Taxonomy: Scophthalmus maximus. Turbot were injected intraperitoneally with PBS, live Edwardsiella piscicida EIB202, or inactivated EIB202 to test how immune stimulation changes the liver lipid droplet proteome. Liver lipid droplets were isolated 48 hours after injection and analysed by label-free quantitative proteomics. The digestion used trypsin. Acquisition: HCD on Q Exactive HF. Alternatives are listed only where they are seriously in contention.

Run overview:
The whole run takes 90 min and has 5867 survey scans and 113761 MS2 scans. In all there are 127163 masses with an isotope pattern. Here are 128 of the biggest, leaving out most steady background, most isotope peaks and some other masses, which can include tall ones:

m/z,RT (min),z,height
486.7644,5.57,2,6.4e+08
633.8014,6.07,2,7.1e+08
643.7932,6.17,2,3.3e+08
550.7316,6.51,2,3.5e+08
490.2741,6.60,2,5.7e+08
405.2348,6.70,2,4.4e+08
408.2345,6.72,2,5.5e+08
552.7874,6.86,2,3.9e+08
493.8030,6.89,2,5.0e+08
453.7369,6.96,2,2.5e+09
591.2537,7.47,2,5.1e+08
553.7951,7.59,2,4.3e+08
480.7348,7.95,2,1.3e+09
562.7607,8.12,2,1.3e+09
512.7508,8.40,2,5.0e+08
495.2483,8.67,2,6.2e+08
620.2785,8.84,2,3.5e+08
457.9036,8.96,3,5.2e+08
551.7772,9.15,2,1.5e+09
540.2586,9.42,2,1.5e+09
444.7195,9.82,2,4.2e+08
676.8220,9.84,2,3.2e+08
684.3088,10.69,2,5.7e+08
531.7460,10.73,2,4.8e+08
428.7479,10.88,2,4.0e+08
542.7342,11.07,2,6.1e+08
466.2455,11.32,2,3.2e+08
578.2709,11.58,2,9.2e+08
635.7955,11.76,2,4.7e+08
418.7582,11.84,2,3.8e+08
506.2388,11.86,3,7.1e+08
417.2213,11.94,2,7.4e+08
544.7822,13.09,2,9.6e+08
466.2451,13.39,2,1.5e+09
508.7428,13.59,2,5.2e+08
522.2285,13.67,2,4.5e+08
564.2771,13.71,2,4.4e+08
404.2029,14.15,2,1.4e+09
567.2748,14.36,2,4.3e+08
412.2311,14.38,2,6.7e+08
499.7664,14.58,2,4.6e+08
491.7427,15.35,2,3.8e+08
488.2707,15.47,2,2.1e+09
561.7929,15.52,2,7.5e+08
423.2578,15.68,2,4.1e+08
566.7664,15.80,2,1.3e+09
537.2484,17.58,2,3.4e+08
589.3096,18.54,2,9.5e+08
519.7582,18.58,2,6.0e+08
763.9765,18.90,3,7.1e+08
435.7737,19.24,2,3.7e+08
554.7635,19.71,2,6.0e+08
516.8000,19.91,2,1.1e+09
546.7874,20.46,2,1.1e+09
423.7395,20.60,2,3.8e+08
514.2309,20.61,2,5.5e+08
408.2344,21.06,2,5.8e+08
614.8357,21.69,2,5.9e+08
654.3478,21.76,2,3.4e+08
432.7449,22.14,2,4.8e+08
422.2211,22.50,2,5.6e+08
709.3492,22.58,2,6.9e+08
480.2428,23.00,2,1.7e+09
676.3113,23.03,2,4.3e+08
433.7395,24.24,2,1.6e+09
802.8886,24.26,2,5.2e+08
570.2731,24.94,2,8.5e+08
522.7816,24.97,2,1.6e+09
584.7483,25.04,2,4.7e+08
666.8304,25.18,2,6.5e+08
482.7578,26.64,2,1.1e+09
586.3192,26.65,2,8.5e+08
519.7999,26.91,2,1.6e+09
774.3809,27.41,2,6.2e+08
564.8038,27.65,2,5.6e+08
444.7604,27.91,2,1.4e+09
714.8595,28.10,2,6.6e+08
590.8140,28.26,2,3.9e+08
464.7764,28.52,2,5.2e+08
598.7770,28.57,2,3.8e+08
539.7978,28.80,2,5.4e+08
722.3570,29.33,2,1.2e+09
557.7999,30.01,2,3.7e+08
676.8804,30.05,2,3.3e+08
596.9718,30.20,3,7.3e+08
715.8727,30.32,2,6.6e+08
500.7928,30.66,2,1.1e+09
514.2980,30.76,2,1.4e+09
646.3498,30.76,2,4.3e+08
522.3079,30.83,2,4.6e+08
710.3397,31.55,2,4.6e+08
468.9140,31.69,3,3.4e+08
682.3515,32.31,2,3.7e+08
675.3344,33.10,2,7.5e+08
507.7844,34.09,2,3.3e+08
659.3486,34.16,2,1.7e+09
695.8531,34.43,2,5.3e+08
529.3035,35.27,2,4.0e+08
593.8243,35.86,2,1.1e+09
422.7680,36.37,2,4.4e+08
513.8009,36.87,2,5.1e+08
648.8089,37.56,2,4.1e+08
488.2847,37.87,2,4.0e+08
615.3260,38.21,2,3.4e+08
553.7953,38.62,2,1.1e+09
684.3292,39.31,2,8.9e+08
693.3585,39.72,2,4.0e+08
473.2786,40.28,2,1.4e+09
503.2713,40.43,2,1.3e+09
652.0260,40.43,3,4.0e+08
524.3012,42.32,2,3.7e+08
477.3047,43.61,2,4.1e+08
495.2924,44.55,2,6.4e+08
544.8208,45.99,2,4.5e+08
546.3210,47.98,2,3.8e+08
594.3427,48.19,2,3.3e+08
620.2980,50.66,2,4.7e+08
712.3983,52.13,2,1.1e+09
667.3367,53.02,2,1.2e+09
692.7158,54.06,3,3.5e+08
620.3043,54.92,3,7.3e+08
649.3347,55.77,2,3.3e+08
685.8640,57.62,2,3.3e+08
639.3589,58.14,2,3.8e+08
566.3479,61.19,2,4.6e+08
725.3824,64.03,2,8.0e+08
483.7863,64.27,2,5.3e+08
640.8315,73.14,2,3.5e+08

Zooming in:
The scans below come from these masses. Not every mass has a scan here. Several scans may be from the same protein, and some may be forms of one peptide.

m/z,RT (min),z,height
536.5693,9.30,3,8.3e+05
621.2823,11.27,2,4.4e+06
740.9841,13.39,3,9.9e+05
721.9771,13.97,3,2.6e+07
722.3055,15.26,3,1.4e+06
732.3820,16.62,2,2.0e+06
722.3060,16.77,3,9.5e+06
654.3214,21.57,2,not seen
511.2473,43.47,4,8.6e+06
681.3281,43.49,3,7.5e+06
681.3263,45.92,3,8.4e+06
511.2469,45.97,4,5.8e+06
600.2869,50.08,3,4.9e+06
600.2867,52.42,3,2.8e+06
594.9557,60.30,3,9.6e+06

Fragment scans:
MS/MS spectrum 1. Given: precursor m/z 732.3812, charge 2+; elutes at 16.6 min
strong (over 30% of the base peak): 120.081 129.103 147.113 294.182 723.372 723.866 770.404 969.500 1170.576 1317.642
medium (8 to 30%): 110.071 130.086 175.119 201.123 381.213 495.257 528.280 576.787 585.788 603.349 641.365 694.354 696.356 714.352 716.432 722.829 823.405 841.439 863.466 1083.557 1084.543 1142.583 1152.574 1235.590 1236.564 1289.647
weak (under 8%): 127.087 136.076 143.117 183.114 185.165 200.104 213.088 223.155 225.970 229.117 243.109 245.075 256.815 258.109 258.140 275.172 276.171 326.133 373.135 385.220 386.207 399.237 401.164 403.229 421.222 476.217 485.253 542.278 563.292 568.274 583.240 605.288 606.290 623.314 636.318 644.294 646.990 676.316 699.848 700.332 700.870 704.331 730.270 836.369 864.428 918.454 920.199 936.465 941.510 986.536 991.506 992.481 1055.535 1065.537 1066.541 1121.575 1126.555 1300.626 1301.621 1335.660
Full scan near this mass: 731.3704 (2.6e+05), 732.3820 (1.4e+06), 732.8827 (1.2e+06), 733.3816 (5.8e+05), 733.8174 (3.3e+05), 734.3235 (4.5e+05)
Explained peaks: 120.081 imm(F), 129.103 y1-H2O, 130.086 y1-NH3, 147.113 y1, 200.104 int. AQ, 243.109 int. QN, 276.171 y2-H2O, 294.182 y2, 381.213 y3, 399.237 b3, 421.222 b7²⁺, 485.253 b8²⁺, 495.257 y4, 528.280 b4, 542.278 b9²⁺, 576.787 b10-H2O²⁺, 585.788 b10²⁺, 606.290 y5-NH3, 623.314 y5, 641.365 b5, 694.354 y6, 723.372 precursor-H2O²⁺, 723.866 precursor-NH3²⁺, 770.404 b6, 823.405 y7, 841.439 b7, 918.454 y8-H2O, 936.465 y8, 941.510 a8, 969.500 b8, 1065.537 y9, 1066.541 y9 13C, 1083.557 b9, 1142.583 a10, 1152.574 b10-H2O, 1170.576 b10, 1289.647 y11-H2O, 1300.626 b11-NH3, 1301.621 b11-NH3 13C, 1317.642 b11
Suggested sequence: RLEEIEAQNSFK
Probability: 99%
Source protein: Cytochrome b5 (cyb5a, A0A8D3AEH7)

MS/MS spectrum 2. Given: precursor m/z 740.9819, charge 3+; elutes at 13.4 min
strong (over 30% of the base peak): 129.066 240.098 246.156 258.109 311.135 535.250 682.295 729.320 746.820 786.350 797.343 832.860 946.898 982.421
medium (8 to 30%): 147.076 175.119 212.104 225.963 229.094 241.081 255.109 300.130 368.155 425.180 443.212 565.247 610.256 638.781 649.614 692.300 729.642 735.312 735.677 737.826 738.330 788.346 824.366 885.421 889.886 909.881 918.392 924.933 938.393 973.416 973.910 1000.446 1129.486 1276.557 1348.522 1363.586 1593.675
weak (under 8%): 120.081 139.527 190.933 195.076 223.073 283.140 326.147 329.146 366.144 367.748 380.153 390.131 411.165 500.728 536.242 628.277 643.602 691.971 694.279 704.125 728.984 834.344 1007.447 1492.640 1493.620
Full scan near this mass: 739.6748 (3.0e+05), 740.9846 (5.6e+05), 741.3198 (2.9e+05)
Explained peaks: 120.081 imm(F), 129.066 int. AG, 175.119 y1, 229.094 int. GGN, 240.098 b2-H2O, 241.081 b2-NH3, 246.156 y2, 258.109 b2, 300.130 int. AGGN, 311.135 b3-H2O, 329.146 b3, 368.155 b4-H2O, 425.180 b5-H2O, 443.212 y8²⁺, 500.728 y9²⁺, 535.250 y5, 565.247 y10²⁺, 610.256 b7-H2O, 628.277 b7, 638.781 y11²⁺, 682.295 y12²⁺, 729.320 b8, 735.312 precursor-NH3³⁺, 746.820 y13²⁺, 786.350 y7, 788.346 y14-H2O²⁺, 797.343 y14²⁺, 832.860 y15²⁺, 885.421 y8, 889.886 y16²⁺, 909.881 y17-NH3²⁺, 918.392 y17²⁺, 938.393 y18-NH3²⁺, 946.898 y18²⁺, 973.416 y19-H2O²⁺, 973.910 y19-NH3²⁺, 982.421 y19²⁺, 1000.446 y9, 1129.486 y10, 1276.557 y11, 1363.586 y12, 1593.675 y14
Suggested sequence: EQAGGNATESFEDVGH[+57.0215]SSDAR
Probability: 75%
Source protein: Cytochrome b5 (cyb5a, A0A8D3AEH7), if the peptide is right

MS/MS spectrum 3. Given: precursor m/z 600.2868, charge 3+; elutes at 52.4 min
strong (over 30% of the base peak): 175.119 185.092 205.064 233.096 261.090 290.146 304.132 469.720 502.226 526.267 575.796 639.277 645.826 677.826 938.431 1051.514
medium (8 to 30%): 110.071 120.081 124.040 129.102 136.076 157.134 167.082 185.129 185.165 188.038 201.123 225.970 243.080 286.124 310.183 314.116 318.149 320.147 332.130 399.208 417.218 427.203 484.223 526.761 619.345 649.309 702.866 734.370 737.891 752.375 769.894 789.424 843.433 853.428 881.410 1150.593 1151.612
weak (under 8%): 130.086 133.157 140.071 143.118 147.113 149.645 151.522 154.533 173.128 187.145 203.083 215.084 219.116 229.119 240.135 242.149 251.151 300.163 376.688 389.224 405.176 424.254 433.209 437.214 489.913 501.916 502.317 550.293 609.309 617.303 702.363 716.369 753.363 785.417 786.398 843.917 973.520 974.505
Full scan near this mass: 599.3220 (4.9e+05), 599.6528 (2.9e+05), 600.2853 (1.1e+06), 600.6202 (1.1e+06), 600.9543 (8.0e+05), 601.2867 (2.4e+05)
Explained peaks: 110.071 imm(H), 157.134 int. AL-CO, 175.119 y1, 185.129 int. AL, 203.083 int. MA, 205.064 int. GM[+15.9949], 233.096 a2, 242.149 int. ALG, 243.080 b2-H2O, 251.151 int. LH, 261.090 b2, 290.146 y2, 304.132 a3, 314.116 b3-H2O, 318.149 int. LGM[+15.9949], 320.147 y5²⁺, 332.130 b3, 376.688 y6²⁺, 405.176 y3, 417.218 int. LGM[+15.9949]V, 427.203 b4-H2O, 437.214 int. GELH, 469.720 y8²⁺, 484.223 b5-H2O, 489.913 y13³⁺, 502.226 b5, 526.267 y9²⁺, 575.796 y10²⁺, 639.277 y5, 645.826 y12-CH4SO²⁺, 649.309 b12²⁺, 677.826 y12²⁺, 702.363 y13-CH4SO²⁺, 702.866 y13-CH4SO²⁺ 13C, 734.370 y13²⁺, 737.891 y14-CH4SO²⁺, 752.375 y6, 769.894 y14²⁺, 881.410 y7, 938.431 y8, 1051.514 y9, 1150.593 y10
Suggested sequence: EMALGM[+15.9949]VIGELHPDDR
Probability: 99%
Source protein: Cytochrome b5 (cyb5a, A0A8D3AEH7)

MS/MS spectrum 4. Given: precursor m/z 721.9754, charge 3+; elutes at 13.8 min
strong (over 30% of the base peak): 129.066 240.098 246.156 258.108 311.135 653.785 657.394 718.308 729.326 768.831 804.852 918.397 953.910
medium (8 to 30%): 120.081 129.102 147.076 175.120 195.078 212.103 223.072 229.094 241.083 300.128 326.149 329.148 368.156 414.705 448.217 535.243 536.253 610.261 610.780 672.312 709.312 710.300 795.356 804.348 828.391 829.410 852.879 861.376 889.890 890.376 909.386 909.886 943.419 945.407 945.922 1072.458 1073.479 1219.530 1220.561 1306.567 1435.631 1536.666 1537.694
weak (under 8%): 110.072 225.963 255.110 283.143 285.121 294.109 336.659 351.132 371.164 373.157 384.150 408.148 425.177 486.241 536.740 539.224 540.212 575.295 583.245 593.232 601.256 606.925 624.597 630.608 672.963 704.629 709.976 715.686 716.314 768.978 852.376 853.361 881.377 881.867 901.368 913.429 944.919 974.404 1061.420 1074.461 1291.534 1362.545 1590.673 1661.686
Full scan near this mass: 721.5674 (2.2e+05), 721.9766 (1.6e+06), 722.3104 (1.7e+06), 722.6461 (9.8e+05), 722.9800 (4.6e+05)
Explained peaks: 110.072 imm(H), 120.081 imm(F), 129.066 int. AG, 175.120 y1, 229.094 int. GGN, 240.098 b2-H2O, 241.083 b2-NH3, 246.156 y2, 258.108 b2, 311.135 b3-H2O, 329.148 b3, 336.659 y6²⁺, 368.156 b4-H2O, 414.705 y8²⁺, 425.177 b5-H2O, 448.217 y4, 535.243 y5, 536.740 y10²⁺, 539.224 b6-H2O, 540.212 b6-NH3, 601.256 y11-H2O²⁺, 610.261 y11²⁺, 653.785 y12²⁺, 672.312 y6, 709.312 y13-H2O²⁺, 716.314 precursor-NH3³⁺, 718.308 y13²⁺, 729.326 b8, 768.831 y14²⁺, 795.356 y15-H2O²⁺, 804.348 y15²⁺, 804.852 y15²⁺ 13C, 828.391 y8, 852.376 y16-H2O²⁺, 852.879 y16-H2O²⁺ 13C, 861.376 y16²⁺, 881.377 y17-NH3²⁺, 889.890 y17²⁺, 909.386 y18-H2O²⁺, 909.886 y18-NH3²⁺, 918.397 y18²⁺, 943.419 y9, 944.919 y19-H2O²⁺, 945.407 b10, 953.910 y19²⁺, 1072.458 y10, 1074.461 b11-H2O, 1219.530 y11, 1306.567 y12, 1435.631 y13, 1536.666 y14, 1590.673 y15-NH3
Suggested sequence: EQAGGNATESFEDVGHSSDAR
Probability: 99%
Source protein: Cytochrome b5 (cyb5a, A0A8D3AEH7)

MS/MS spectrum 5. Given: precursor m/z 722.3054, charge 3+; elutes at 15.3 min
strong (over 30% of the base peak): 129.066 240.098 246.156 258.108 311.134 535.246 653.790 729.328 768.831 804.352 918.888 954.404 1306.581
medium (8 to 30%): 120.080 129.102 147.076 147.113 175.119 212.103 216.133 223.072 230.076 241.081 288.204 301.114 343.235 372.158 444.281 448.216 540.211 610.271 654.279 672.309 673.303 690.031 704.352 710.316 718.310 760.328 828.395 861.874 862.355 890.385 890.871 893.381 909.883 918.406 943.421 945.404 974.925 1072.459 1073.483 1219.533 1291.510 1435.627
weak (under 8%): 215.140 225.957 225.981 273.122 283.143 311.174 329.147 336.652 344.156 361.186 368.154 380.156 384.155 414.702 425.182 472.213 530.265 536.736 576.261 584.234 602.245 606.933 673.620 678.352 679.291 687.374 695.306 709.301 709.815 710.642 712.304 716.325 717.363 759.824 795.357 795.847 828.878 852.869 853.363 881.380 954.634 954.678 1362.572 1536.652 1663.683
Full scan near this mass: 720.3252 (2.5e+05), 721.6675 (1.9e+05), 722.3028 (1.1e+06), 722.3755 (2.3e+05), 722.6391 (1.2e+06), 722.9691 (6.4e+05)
Relative to scan 4, the neutral mass is about 0.99 Da heavier. Shared peaks include that scan's y11²⁺, y12, y12²⁺, y13, y13²⁺, y14, y14²⁺ and y15²⁺. Shifted by that mass, divided by the ion's charge: scan 4's y16²⁺ to 861.874, y17²⁺ to 890.385, y18²⁺ to 918.888, y19²⁺ to 954.404.
Explained peaks: 120.080 imm(F), 129.066 int. AG, 175.119 y1, 230.076 int. GGN[+0.9840], 240.098 b2-H2O, 241.081 b2-NH3, 246.156 y2, 258.108 b2, 301.114 int. AGGN[+0.9840], 311.134 b3-H2O, 329.147 b3, 336.652 y6²⁺, 344.156 y3-NH3, 361.186 y3, 368.154 b4-H2O, 414.702 y8²⁺, 425.182 b5-H2O, 448.216 y4, 472.213 y9²⁺, 535.246 y5, 536.736 y10²⁺, 540.211 b6-H2O, 610.271 y11²⁺, 653.790 y12²⁺, 672.309 y6, 679.291 y20³⁺, 709.301 y13-H2O²⁺, 712.304 y7-NH3, 718.310 y13²⁺, 729.328 y7, 759.824 y14-H2O²⁺, 760.328 y14-NH3²⁺, 768.831 y14²⁺, 795.357 y15-H2O²⁺, 795.847 y15-NH3²⁺, 804.352 y15²⁺, 828.395 y8, 852.869 y16-H2O²⁺, 853.363 y16-NH3²⁺, 861.874 y16²⁺, 881.380 y17-H2O²⁺, 890.385 y17²⁺, 909.883 y18-H2O²⁺, 918.888 y18²⁺, 943.421 y9, 945.404 y19-H2O²⁺, 954.404 y19²⁺, 1072.459 y10, 1219.533 y11, 1306.581 y12, 1435.627 y13, 1536.652 y14
Suggested sequence: EQAGGN[+0.9840]ATESFEDVGHSSDAR
Probability: 99%
Source protein: Cytochrome b5 (cyb5a, A0A8D3AEH7)

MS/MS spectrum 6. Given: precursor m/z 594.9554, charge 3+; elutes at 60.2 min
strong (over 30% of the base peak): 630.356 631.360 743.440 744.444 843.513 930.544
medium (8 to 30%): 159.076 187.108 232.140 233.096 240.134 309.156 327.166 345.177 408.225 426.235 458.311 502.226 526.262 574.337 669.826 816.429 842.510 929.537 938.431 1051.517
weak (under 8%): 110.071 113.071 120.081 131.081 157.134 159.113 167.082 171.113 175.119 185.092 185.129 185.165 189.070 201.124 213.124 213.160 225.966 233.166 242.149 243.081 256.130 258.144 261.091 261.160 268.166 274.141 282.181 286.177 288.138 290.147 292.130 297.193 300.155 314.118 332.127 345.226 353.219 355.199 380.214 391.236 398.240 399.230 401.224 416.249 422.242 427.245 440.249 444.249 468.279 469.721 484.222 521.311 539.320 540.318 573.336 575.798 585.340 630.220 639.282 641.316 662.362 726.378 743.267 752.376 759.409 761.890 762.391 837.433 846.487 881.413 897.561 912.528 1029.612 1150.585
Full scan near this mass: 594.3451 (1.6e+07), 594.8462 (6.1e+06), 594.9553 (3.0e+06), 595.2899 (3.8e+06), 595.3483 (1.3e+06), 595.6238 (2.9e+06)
Relative to scan 3, this peptide measures about 15.99 Da lighter. Recurring here: scan 3's y6, y7, y8, y8²⁺, y9, y9²⁺, y10 and y10²⁺. Moved by the same mass, divided by the ion's charge: scan 3's b12²⁺ to 641.316, y12²⁺ to 669.826, y13²⁺ to 726.378, y14²⁺ to 761.890.
Explained peaks: 110.071 imm(H), 175.119 y1, 233.096 a2, 243.081 b2-H2O, 261.091 b2, 290.147 y2, 314.118 b3-H2O, 332.127 b3, 469.721 y8²⁺, 484.222 b5-H2O, 502.226 b5, 526.262 y9²⁺, 575.798 y10²⁺, 639.282 y5, 641.316 b12²⁺, 669.826 y12²⁺, 726.378 y13²⁺, 752.376 y6, 761.890 y14²⁺, 762.391 y14²⁺ 13C, 881.413 y7, 938.431 y8, 1051.517 y9, 1150.585 y10
Suggested sequence: EMALGMVIGELHPDDR
Probability: 99%
Source protein: Cytochrome b5 (cyb5a, A0A8D3AEH7)
Looks chimeric with: ASVSVLGDILGR [z=2] - 159.076 b2, 232.140 y2, 258.144 b3, 345.177 b4, 345.226 y3, 444.249 b5, 458.311 y4, 573.336 y5, 630.356 y6, 743.440 y7, 842.510 y8, 929.537 y9

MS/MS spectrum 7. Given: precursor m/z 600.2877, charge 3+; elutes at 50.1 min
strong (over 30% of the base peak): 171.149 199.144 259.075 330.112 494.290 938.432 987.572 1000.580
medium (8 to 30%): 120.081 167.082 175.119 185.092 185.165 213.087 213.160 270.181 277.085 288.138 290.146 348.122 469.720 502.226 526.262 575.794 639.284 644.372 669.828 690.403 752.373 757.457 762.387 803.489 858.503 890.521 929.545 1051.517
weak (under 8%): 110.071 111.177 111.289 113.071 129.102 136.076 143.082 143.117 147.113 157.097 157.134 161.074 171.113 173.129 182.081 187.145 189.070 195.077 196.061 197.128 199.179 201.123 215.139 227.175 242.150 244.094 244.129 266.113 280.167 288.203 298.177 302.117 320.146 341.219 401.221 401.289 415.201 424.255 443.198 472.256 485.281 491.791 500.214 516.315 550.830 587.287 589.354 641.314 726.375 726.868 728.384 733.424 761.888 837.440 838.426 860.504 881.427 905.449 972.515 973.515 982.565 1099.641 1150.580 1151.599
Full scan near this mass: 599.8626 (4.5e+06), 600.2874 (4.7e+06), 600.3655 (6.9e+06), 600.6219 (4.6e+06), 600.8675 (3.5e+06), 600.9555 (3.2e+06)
Same precursor as scan 3, but 2 min earlier. A modification may sit on another residue here, which would move the fragments between the two sites. The peaks in common include that scan's y5²⁺, y6, y8, y8²⁺, y9, y9²⁺, y10 and y10²⁺.
Explained peaks: 110.071 imm(H), 175.119 y1, 213.087 b2-CH4SO, 242.150 int. ALG, 259.075 b2-H2O, 270.181 int. VIG, 277.085 b2, 288.138 int. GMV, 290.146 y2, 320.146 y5²⁺, 330.112 b3-H2O, 348.122 b3, 401.221 int. LGMV, 443.198 b4-H2O, 469.720 y8²⁺, 500.214 b5-H2O, 502.226 y4, 526.262 y9²⁺, 575.794 y10²⁺, 639.284 y5, 641.314 y11²⁺, 669.828 y12²⁺, 726.375 y13²⁺, 752.373 y6, 761.888 y14²⁺, 762.387 y14²⁺ 13C, 938.432 y8, 1051.517 y9, 1150.580 y10
Suggested sequence: EM[+15.9949]ALGMVIGELHPDDR
Probability: 99%
Source protein: Cytochrome b5 (cyb5a, A0A8D3AEH7)
Looks chimeric with: VLPSITTEVLK [z=2] - 147.113 y1, 213.160 b2, 589.354 y5, 690.403 y6, 803.489 y7, 890.521 y8, 987.572 y9

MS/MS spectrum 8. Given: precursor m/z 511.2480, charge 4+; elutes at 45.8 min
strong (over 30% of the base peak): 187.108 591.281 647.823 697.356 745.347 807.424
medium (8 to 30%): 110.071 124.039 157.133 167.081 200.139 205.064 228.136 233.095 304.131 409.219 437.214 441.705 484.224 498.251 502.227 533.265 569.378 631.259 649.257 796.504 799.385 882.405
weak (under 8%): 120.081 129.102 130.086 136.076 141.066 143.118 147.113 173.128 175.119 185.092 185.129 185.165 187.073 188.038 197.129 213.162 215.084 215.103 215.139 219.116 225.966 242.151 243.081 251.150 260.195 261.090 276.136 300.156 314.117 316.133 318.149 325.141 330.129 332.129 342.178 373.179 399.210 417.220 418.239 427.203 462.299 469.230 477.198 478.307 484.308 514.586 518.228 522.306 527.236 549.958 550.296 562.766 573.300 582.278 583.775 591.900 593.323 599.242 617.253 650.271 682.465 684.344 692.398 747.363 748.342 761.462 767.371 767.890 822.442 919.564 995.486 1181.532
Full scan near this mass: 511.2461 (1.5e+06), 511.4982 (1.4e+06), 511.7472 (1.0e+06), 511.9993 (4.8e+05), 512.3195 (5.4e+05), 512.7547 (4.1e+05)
Compared with scan 7, this peptide measures about 243.12 Da heavier. Shifted by that mass, divided by the ion's charge: that scan's y1 to 418.239 (y3 here), y2 to 533.265 (y4 here), y4 to 745.347 (y6 here), y5 to 882.405 (y7 here), y5²⁺ to 441.705 (y7²⁺ here).
Explained peaks: 110.071 imm(H), 129.102 y1-H2O, 130.086 y1-NH3, 147.113 y1, 157.133 int. AL-CO, 185.129 int. AL, 187.073 int. GE, 205.064 int. GM[+15.9949], 233.095 a2, 242.151 int. ALG, 243.081 b2-H2O, 251.150 int. LH, 261.090 b2, 300.156 int. IGE, 304.131 a3, 314.117 b3-H2O, 316.133 y5-NH3²⁺, 318.149 int. LGM[+15.9949], 332.129 b3, 373.179 y6²⁺, 417.220 int. LGM[+15.9949]V, 418.239 y3, 427.203 b4-H2O, 437.214 int. GELH, 441.705 y7²⁺, 484.224 b5-H2O, 498.251 y8²⁺, 502.227 b5, 533.265 y4, 562.766 y9²⁺, 582.278 y10-H2O²⁺, 591.281 y10²⁺, 599.242 int. PDDRD, 631.259 b6-H2O, 647.823 y11²⁺, 649.257 b6, 697.356 y12²⁺, 745.347 y6, 748.342 b7, 799.385 y14²⁺, 882.405 y7, 995.486 y8, 1181.532 y10
Suggested sequence: EMALGM[+15.9949]VIGELHPDDRDK
Probability: 99%
Source protein: Cytochrome b5 (cyb5a, A0A8D3AEH7)

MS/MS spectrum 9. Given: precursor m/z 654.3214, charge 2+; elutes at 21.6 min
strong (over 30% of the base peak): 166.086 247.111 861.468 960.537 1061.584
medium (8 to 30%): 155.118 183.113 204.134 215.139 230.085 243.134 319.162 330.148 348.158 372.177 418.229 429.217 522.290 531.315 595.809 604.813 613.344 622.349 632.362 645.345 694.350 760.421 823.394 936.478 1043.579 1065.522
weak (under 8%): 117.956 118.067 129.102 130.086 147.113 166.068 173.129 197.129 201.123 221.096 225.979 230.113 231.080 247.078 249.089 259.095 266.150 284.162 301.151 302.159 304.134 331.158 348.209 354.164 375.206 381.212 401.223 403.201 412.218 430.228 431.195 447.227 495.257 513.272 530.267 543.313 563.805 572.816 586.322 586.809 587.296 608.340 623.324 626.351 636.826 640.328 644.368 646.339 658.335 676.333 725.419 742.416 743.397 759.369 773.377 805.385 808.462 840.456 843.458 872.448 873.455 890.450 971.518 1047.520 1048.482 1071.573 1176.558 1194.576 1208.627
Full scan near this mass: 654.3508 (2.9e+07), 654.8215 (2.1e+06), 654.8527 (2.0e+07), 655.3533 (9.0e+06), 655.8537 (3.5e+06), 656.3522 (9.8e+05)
Compared with scan 1, this peptide measures about 156.12 Da lighter. Recurring here: that scan's y1, y3, y4, y6, y7, y8 and y9.
Explained peaks: 129.102 y1-H2O, 130.086 y1-NH3, 147.113 y1, 215.139 a2, 243.134 b2, 354.164 b3-H2O, 372.177 b3, 381.212 y3, 403.201 y7-H2O²⁺, 495.257 y4, 694.350 y6, 805.385 y7-H2O, 823.394 y7, 936.478 y8, 1047.520 y9-H2O, 1065.522 y9, 1176.558 y10-H2O, 1194.576 y10
Suggested sequence: LEEIEAQNSFK
Probability: 90%
Source protein: Cytochrome b5 (cyb5a, A0A8D3AEH7)
Looks chimeric with: VM[+15.9949]TVTQTLVDGK [z=2] - 204.134 y2, 247.111 b2, 319.162 y3, 348.158 b3, 418.229 y4, 447.227 b4, 531.315 y5, 632.362 y6, 676.333 b6, 760.421 y7, 861.468 y8, 960.537 y9, 1061.584 y10, 1208.627 y11

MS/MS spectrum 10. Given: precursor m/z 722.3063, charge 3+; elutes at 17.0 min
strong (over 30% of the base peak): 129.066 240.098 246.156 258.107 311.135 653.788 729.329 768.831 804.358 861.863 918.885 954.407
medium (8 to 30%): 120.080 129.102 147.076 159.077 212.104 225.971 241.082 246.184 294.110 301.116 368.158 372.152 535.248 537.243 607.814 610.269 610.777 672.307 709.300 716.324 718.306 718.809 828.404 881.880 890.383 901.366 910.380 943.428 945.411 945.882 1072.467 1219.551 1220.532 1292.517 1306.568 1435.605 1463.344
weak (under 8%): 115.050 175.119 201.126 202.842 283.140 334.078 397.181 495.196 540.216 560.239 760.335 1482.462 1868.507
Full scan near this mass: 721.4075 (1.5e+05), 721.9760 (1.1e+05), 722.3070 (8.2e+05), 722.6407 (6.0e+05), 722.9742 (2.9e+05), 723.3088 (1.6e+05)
The same precursor as scan 5, but 2 min later. The peaks in common include scan 5's y13, y13²⁺, y14²⁺, y15²⁺, y16²⁺, y17²⁺, y18²⁺ and y19²⁺.
Explained peaks: 115.050 int. GG, 120.080 imm(F), 129.066 int. AG, 175.119 y1, 240.098 b2-H2O, 241.082 b2-NH3, 246.156 y2, 258.107 b2, 301.116 int. AGGN[+0.9840], 311.135 b3-H2O, 368.158 b4-H2O, 535.248 y5, 610.269 y11²⁺, 653.788 y12²⁺, 672.307 y6, 709.300 y13-H2O²⁺, 718.306 y13²⁺, 718.809 y13²⁺ 13C, 729.329 y7, 768.831 y14²⁺, 804.358 y15²⁺, 828.404 y8, 861.863 y16²⁺, 890.383 y17²⁺, 910.380 y18-NH3²⁺, 918.885 y18²⁺, 943.428 y9, 945.411 y19-H2O²⁺, 945.882 y19-NH3²⁺, 954.407 y19²⁺, 1072.467 y10, 1219.551 y11, 1306.568 y12, 1435.605 y13
Suggested sequence: EQAGGN[+0.9840]ATESFEDVGHSSDAR
Probability: 99%
Source protein: Cytochrome b5 (cyb5a, A0A8D3AEH7)

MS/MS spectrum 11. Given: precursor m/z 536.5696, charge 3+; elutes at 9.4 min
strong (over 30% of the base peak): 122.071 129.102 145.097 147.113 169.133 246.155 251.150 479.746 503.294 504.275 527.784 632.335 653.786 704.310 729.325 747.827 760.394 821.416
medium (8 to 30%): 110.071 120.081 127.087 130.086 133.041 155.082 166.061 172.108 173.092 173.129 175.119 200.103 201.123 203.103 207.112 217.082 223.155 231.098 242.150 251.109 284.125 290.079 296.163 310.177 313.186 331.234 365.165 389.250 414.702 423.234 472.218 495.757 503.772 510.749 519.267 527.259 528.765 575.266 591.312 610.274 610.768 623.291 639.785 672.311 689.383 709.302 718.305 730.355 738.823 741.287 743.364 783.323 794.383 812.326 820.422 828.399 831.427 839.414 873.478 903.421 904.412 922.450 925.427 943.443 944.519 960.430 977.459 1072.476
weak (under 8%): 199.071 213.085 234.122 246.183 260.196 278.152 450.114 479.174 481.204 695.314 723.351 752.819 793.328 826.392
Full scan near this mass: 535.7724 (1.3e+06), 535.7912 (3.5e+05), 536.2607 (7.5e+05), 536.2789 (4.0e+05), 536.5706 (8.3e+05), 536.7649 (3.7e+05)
Relative to scan 4, the neutral mass is about 556.22 Da lighter. The peaks in common include scan 4's y2, y6, y8, y8²⁺, y10, y11²⁺, y12²⁺ and y13²⁺.
Explained peaks: 110.071 imm(H), 120.081 imm(F), 145.097 a2, 155.082 b2-H2O, 173.092 b2, 175.119 y1, 246.155 y2, 284.125 b3-H2O, 365.165 y7²⁺, 414.702 y8²⁺, 472.218 y9²⁺, 479.174 int. SFED, 610.274 y11²⁺, 653.786 y12²⁺, 672.311 y6, 709.302 y13-H2O²⁺, 718.305 y13²⁺, 729.325 y7, 828.399 y8, 925.427 y9-H2O, 1072.476 y10
Suggested sequence: ATESFEDVGHSSDAR
Probability: 99%
Source protein: Cytochrome b5 (cyb5a, A0A8D3AEH7)

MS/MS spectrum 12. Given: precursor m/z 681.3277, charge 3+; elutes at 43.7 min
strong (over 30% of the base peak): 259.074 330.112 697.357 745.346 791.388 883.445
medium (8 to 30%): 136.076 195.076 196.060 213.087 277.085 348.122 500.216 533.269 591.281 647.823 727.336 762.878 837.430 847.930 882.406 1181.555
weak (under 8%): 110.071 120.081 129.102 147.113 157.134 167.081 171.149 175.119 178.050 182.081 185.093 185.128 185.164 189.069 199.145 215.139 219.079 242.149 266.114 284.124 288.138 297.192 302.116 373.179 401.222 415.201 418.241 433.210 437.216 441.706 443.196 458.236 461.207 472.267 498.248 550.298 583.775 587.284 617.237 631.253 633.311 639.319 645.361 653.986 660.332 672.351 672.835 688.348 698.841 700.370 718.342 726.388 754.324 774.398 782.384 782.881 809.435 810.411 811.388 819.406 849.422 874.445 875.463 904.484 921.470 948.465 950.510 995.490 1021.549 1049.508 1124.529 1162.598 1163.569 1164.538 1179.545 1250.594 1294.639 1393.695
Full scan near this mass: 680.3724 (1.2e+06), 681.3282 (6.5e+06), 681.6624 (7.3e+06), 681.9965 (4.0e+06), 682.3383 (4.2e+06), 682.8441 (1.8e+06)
Same neutral mass as scan 8, at another charge, but 2 min earlier. A modification may sit on another residue here, which would move the fragments between the two sites. Shared peaks include scan 8's y7, y7²⁺, y8, y8²⁺, y10, y10²⁺, y11²⁺ and y12²⁺.
Explained peaks: 110.071 imm(H), 129.102 y1-H2O, 147.113 y1, 157.134 int. AL-CO, 185.128 int. AL, 189.069 int. GM, 213.087 b2-CH4SO, 219.079 int. M[+15.9949]A, 242.149 int. ALG, 259.074 b2-H2O, 277.085 b2, 284.124 b3-CH4SO, 288.138 int. GMV, 330.112 b3-H2O, 348.122 b3, 373.179 y6²⁺, 401.222 int. LGMV, 418.241 y3, 433.210 a4, 437.216 int. GELH, 441.706 y7²⁺, 443.196 b4-H2O, 461.207 b4, 498.248 y8²⁺, 500.216 b5-H2O, 533.269 y4, 591.281 y10²⁺, 631.253 b6-H2O, 647.823 y11²⁺, 688.348 y12-H2O²⁺, 697.357 y12²⁺, 727.336 y6-H2O, 745.346 y6, 762.878 y13²⁺, 782.384 y14-H2O²⁺, 782.881 y14-NH3²⁺, 791.388 y14²⁺, 847.930 y15²⁺, 874.445 y16-H2O²⁺, 882.406 y7, 883.445 y16²⁺, 995.490 y8, 1124.529 y9, 1164.538 y10-NH3, 1181.555 y10, 1294.639 y11, 1393.695 y12
Suggested sequence: EM[+15.9949]ALGMVIGELHPDDRDK
Probability: 99%
Source protein: Cytochrome b5 (cyb5a, A0A8D3AEH7)

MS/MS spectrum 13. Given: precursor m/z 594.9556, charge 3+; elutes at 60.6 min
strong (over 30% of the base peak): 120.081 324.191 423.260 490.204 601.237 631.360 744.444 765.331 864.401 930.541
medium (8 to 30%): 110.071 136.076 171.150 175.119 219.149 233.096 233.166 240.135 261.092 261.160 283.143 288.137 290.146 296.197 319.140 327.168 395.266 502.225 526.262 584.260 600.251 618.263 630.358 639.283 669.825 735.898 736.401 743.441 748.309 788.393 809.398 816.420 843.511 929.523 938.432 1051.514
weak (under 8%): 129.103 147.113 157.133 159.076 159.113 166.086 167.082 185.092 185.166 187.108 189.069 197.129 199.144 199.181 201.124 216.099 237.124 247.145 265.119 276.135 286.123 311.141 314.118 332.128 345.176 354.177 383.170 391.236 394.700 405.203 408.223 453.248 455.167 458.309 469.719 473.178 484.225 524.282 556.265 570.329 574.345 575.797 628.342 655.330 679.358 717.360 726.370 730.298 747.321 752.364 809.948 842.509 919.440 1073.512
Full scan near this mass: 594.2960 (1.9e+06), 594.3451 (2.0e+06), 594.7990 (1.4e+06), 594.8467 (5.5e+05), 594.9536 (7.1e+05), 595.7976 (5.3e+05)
Same precursor as scan 6 and at about the same time. Recurring here: that scan's y6, y8, y8²⁺, y9, y9²⁺, y10²⁺, y12²⁺ and y13²⁺.
Explained peaks: 110.071 imm(H), 175.119 y1, 233.096 a2, 261.092 b2, 290.146 y2, 311.141 y5-H2O²⁺, 314.118 b3-H2O, 332.128 b3, 469.719 y8²⁺, 484.225 b5-H2O, 526.262 y9²⁺, 575.797 y10²⁺, 639.283 y5, 669.825 y12²⁺, 717.360 y13-H2O²⁺, 726.370 y13²⁺, 752.364 y6, 938.432 y8, 1051.514 y9
Suggested sequence: EMALGMVIGELHPDDR
Probability: 98%
Source protein: Cytochrome b5 (cyb5a, A0A8D3AEH7)
Looks chimeric with: ASVSVLGDILGR [z=2] - 159.076 b2, 345.176 b4, 458.309 y4, 630.358 y6, 743.441 y7, 842.509 y8

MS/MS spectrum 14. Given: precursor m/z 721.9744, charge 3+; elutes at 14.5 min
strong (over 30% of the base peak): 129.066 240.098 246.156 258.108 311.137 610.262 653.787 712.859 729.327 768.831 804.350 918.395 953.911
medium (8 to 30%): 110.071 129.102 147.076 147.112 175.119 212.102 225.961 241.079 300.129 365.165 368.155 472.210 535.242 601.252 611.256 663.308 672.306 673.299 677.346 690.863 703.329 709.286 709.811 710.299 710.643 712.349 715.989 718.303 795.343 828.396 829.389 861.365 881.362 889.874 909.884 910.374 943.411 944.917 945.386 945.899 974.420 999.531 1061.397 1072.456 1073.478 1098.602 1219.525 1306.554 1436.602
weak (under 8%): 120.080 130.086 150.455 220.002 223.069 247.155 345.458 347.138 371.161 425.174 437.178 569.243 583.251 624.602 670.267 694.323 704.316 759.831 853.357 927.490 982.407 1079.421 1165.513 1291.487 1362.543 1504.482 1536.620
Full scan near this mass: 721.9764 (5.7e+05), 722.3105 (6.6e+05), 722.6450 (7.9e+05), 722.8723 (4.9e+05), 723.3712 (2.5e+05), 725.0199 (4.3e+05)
The same precursor as scan 4. Recurring here: scan 4's y12²⁺, y13²⁺, y14²⁺, y15²⁺, y16²⁺, y17²⁺, y18²⁺ and y19²⁺.
Explained peaks: 110.071 imm(H), 120.080 imm(F), 129.066 int. AG, 175.119 y1, 240.098 b2-H2O, 241.079 b2-NH3, 246.156 y2, 258.108 b2, 300.129 int. AGGN, 311.137 b3-H2O, 365.165 y7²⁺, 368.155 b4-H2O, 425.174 b5-H2O, 472.210 y9²⁺, 535.242 y5, 601.252 y11-H2O²⁺, 610.262 y11²⁺, 653.787 y12²⁺, 672.306 y6, 709.286 y13-H2O²⁺, 718.303 y13²⁺, 729.327 b8, 759.831 y14-H2O²⁺, 768.831 y14²⁺, 795.343 y15-H2O²⁺, 804.350 y15²⁺, 828.396 y8, 861.365 y16²⁺, 881.362 y17-NH3²⁺, 889.874 y17²⁺, 909.884 y18-NH3²⁺, 918.395 y18²⁺, 943.411 y9, 944.917 y19-H2O²⁺, 945.386 b10, 953.911 y19²⁺, 1072.456 y10, 1219.525 y11, 1306.554 y12, 1536.620 y14
Suggested sequence: EQAGGNATESFEDVGHSSDAR
Probability: 99%
Source protein: Cytochrome b5 (cyb5a, A0A8D3AEH7)

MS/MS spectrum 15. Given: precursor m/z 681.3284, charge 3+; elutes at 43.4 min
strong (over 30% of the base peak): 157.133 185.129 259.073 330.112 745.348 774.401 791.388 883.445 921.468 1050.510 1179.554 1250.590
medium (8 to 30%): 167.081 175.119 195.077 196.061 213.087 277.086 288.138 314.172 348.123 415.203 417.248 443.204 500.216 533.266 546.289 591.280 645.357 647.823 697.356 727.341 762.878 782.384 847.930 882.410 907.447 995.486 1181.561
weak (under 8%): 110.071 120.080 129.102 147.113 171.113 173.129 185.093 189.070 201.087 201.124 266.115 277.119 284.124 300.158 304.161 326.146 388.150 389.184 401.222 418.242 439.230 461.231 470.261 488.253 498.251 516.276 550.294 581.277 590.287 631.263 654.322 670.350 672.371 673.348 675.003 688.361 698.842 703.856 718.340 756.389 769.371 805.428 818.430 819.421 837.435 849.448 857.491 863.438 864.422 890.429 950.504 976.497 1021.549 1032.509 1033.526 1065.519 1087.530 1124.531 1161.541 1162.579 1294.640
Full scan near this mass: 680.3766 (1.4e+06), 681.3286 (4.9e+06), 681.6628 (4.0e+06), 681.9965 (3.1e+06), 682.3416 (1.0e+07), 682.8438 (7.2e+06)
The same neutral mass as scan 8, at another charge, but 2 min earlier. A modification may sit on another residue here, which would move the fragments between the two sites. The peaks in common include scan 8's y4, y6, y7, y8, y8²⁺, y10²⁺, y11²⁺ and y12²⁺.
Explained peaks: 110.071 imm(H), 129.102 y1-H2O, 147.113 y1, 157.133 int. AL-CO, 171.113 int. LG, 185.129 int. AL, 189.070 int. GM, 213.087 b2-CH4SO, 259.073 b2-H2O, 277.086 b2, 284.124 b3-CH4SO, 288.138 int. GMV, 300.158 int. IGE, 330.112 b3-H2O, 348.123 b3, 389.184 int. M[+15.9949]ALG, 401.222 int. LGMV, 418.242 y3, 498.251 y8²⁺, 500.216 b5-H2O, 533.266 y4, 591.280 y10²⁺, 631.263 b6-H2O, 647.823 y11²⁺, 697.356 y12²⁺, 727.341 y6-H2O, 745.348 y6, 762.878 y13²⁺, 782.384 y14-H2O²⁺, 791.388 y14²⁺, 847.930 y15²⁺, 882.410 y7, 883.445 y16²⁺, 995.486 y8, 1124.531 y9, 1181.561 y10, 1294.640 y11
Suggested sequence: EM[+15.9949]ALGMVIGELHPDDRDK
Probability: 99%
Source protein: Cytochrome b5 (cyb5a, A0A8D3AEH7)

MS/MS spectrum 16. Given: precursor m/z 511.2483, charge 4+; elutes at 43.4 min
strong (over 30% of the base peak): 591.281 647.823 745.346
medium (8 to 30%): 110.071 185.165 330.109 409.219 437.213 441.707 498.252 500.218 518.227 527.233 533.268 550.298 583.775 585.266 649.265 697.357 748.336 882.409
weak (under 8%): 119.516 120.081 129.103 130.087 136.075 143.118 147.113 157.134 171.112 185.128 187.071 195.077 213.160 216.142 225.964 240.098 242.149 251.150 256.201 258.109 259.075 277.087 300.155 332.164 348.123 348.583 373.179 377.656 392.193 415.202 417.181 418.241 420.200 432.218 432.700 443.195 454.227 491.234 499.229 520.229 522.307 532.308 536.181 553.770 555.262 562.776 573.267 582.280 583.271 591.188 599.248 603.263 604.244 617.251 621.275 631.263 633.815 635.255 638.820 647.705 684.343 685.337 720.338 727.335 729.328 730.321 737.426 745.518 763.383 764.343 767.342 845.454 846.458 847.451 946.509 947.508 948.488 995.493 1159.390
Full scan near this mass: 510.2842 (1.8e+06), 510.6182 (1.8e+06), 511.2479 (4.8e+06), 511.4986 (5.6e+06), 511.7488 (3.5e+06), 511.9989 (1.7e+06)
Same neutral mass as scan 15, in a different charge state and at about the same time. Shared peaks include that scan's y4, y6, y7, y8, y8²⁺, y10²⁺, y11²⁺ and y12²⁺.
Explained peaks: 110.071 imm(H), 129.103 y1-H2O, 130.087 y1-NH3, 143.118 int. LG-CO, 147.113 y1, 157.134 int. AL-CO, 171.112 int. LG, 185.128 int. AL, 185.165 int. VI-CO, 187.071 int. GE, 213.160 int. VI, 242.149 int. ALG, 251.150 int. LH, 259.075 b2-H2O, 277.087 b2, 300.155 int. IGE, 330.109 b3-H2O, 332.164 int. M[+15.9949]AL, 348.123 b3, 373.179 y6²⁺, 418.241 y3, 432.218 y11³⁺, 432.700 y7-H2O²⁺, 437.213 int. GELH, 441.707 y7²⁺, 443.195 b4-H2O, 454.227 b5-CH4SO, 498.252 y8²⁺, 500.218 b5-H2O, 518.227 b5, 533.268 y4, 553.770 y9-H2O²⁺, 562.776 y9²⁺, 582.280 y10-H2O²⁺, 591.281 y10²⁺, 621.275 a6, 631.263 b6-H2O, 638.820 y11-H2O²⁺, 647.823 y11²⁺, 649.265 b6, 684.343 b7-CH4SO, 697.357 y12²⁺, 720.338 a7, 727.335 y6-H2O, 730.321 b7-H2O, 745.346 y6, 748.336 b7, 882.409 y7, 995.493 y8
Suggested sequence: EM[+15.9949]ALGMVIGELHPDDRDK
Probability: 99%
Source protein: Cytochrome b5 (cyb5a, A0A8D3AEH7)

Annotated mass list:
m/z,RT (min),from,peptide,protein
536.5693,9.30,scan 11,ATESFEDVGHSSDAR,cyb5a
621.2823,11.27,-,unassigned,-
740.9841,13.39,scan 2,EQAGGNATESFEDVGH[+57.0215]SSDAR (uncertain),"cyb5a, if the peptide is right"
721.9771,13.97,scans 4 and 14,EQAGGNATESFEDVGHSSDAR,cyb5a
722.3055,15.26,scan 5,EQAGGN[+0.9840]ATESFEDVGHSSDAR,cyb5a
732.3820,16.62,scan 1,RLEEIEAQNSFK,cyb5a
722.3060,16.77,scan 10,EQAGGN[+0.9840]ATESFEDVGHSSDAR,cyb5a
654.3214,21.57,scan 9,LEEIEAQNSFK,cyb5a
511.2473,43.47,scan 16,EM[+15.9949]ALGMVIGELHPDDRDK,cyb5a
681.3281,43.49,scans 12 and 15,EM[+15.9949]ALGMVIGELHPDDRDK,cyb5a
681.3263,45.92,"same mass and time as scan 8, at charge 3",EMALGM[+15.9949]VIGELHPDDRDK,cyb5a
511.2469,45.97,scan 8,EMALGM[+15.9949]VIGELHPDDRDK,cyb5a
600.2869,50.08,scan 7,EM[+15.9949]ALGMVIGELHPDDR,cyb5a
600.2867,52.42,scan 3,EMALGM[+15.9949]VIGELHPDDR,cyb5a
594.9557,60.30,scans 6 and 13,EMALGMVIGELHPDDR,cyb5a

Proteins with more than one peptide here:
- Scans 1, 3, 4, 5, 6, 7, 8, 9, 10, 11, 12, 13, 14, 15 and 16: 6 peptides of Cytochrome b5 (cyb5a, A0A8D3AEH7). These scans cover residues 15-26 and 55-93 of its 136 residues. Scan 2 may belong here too.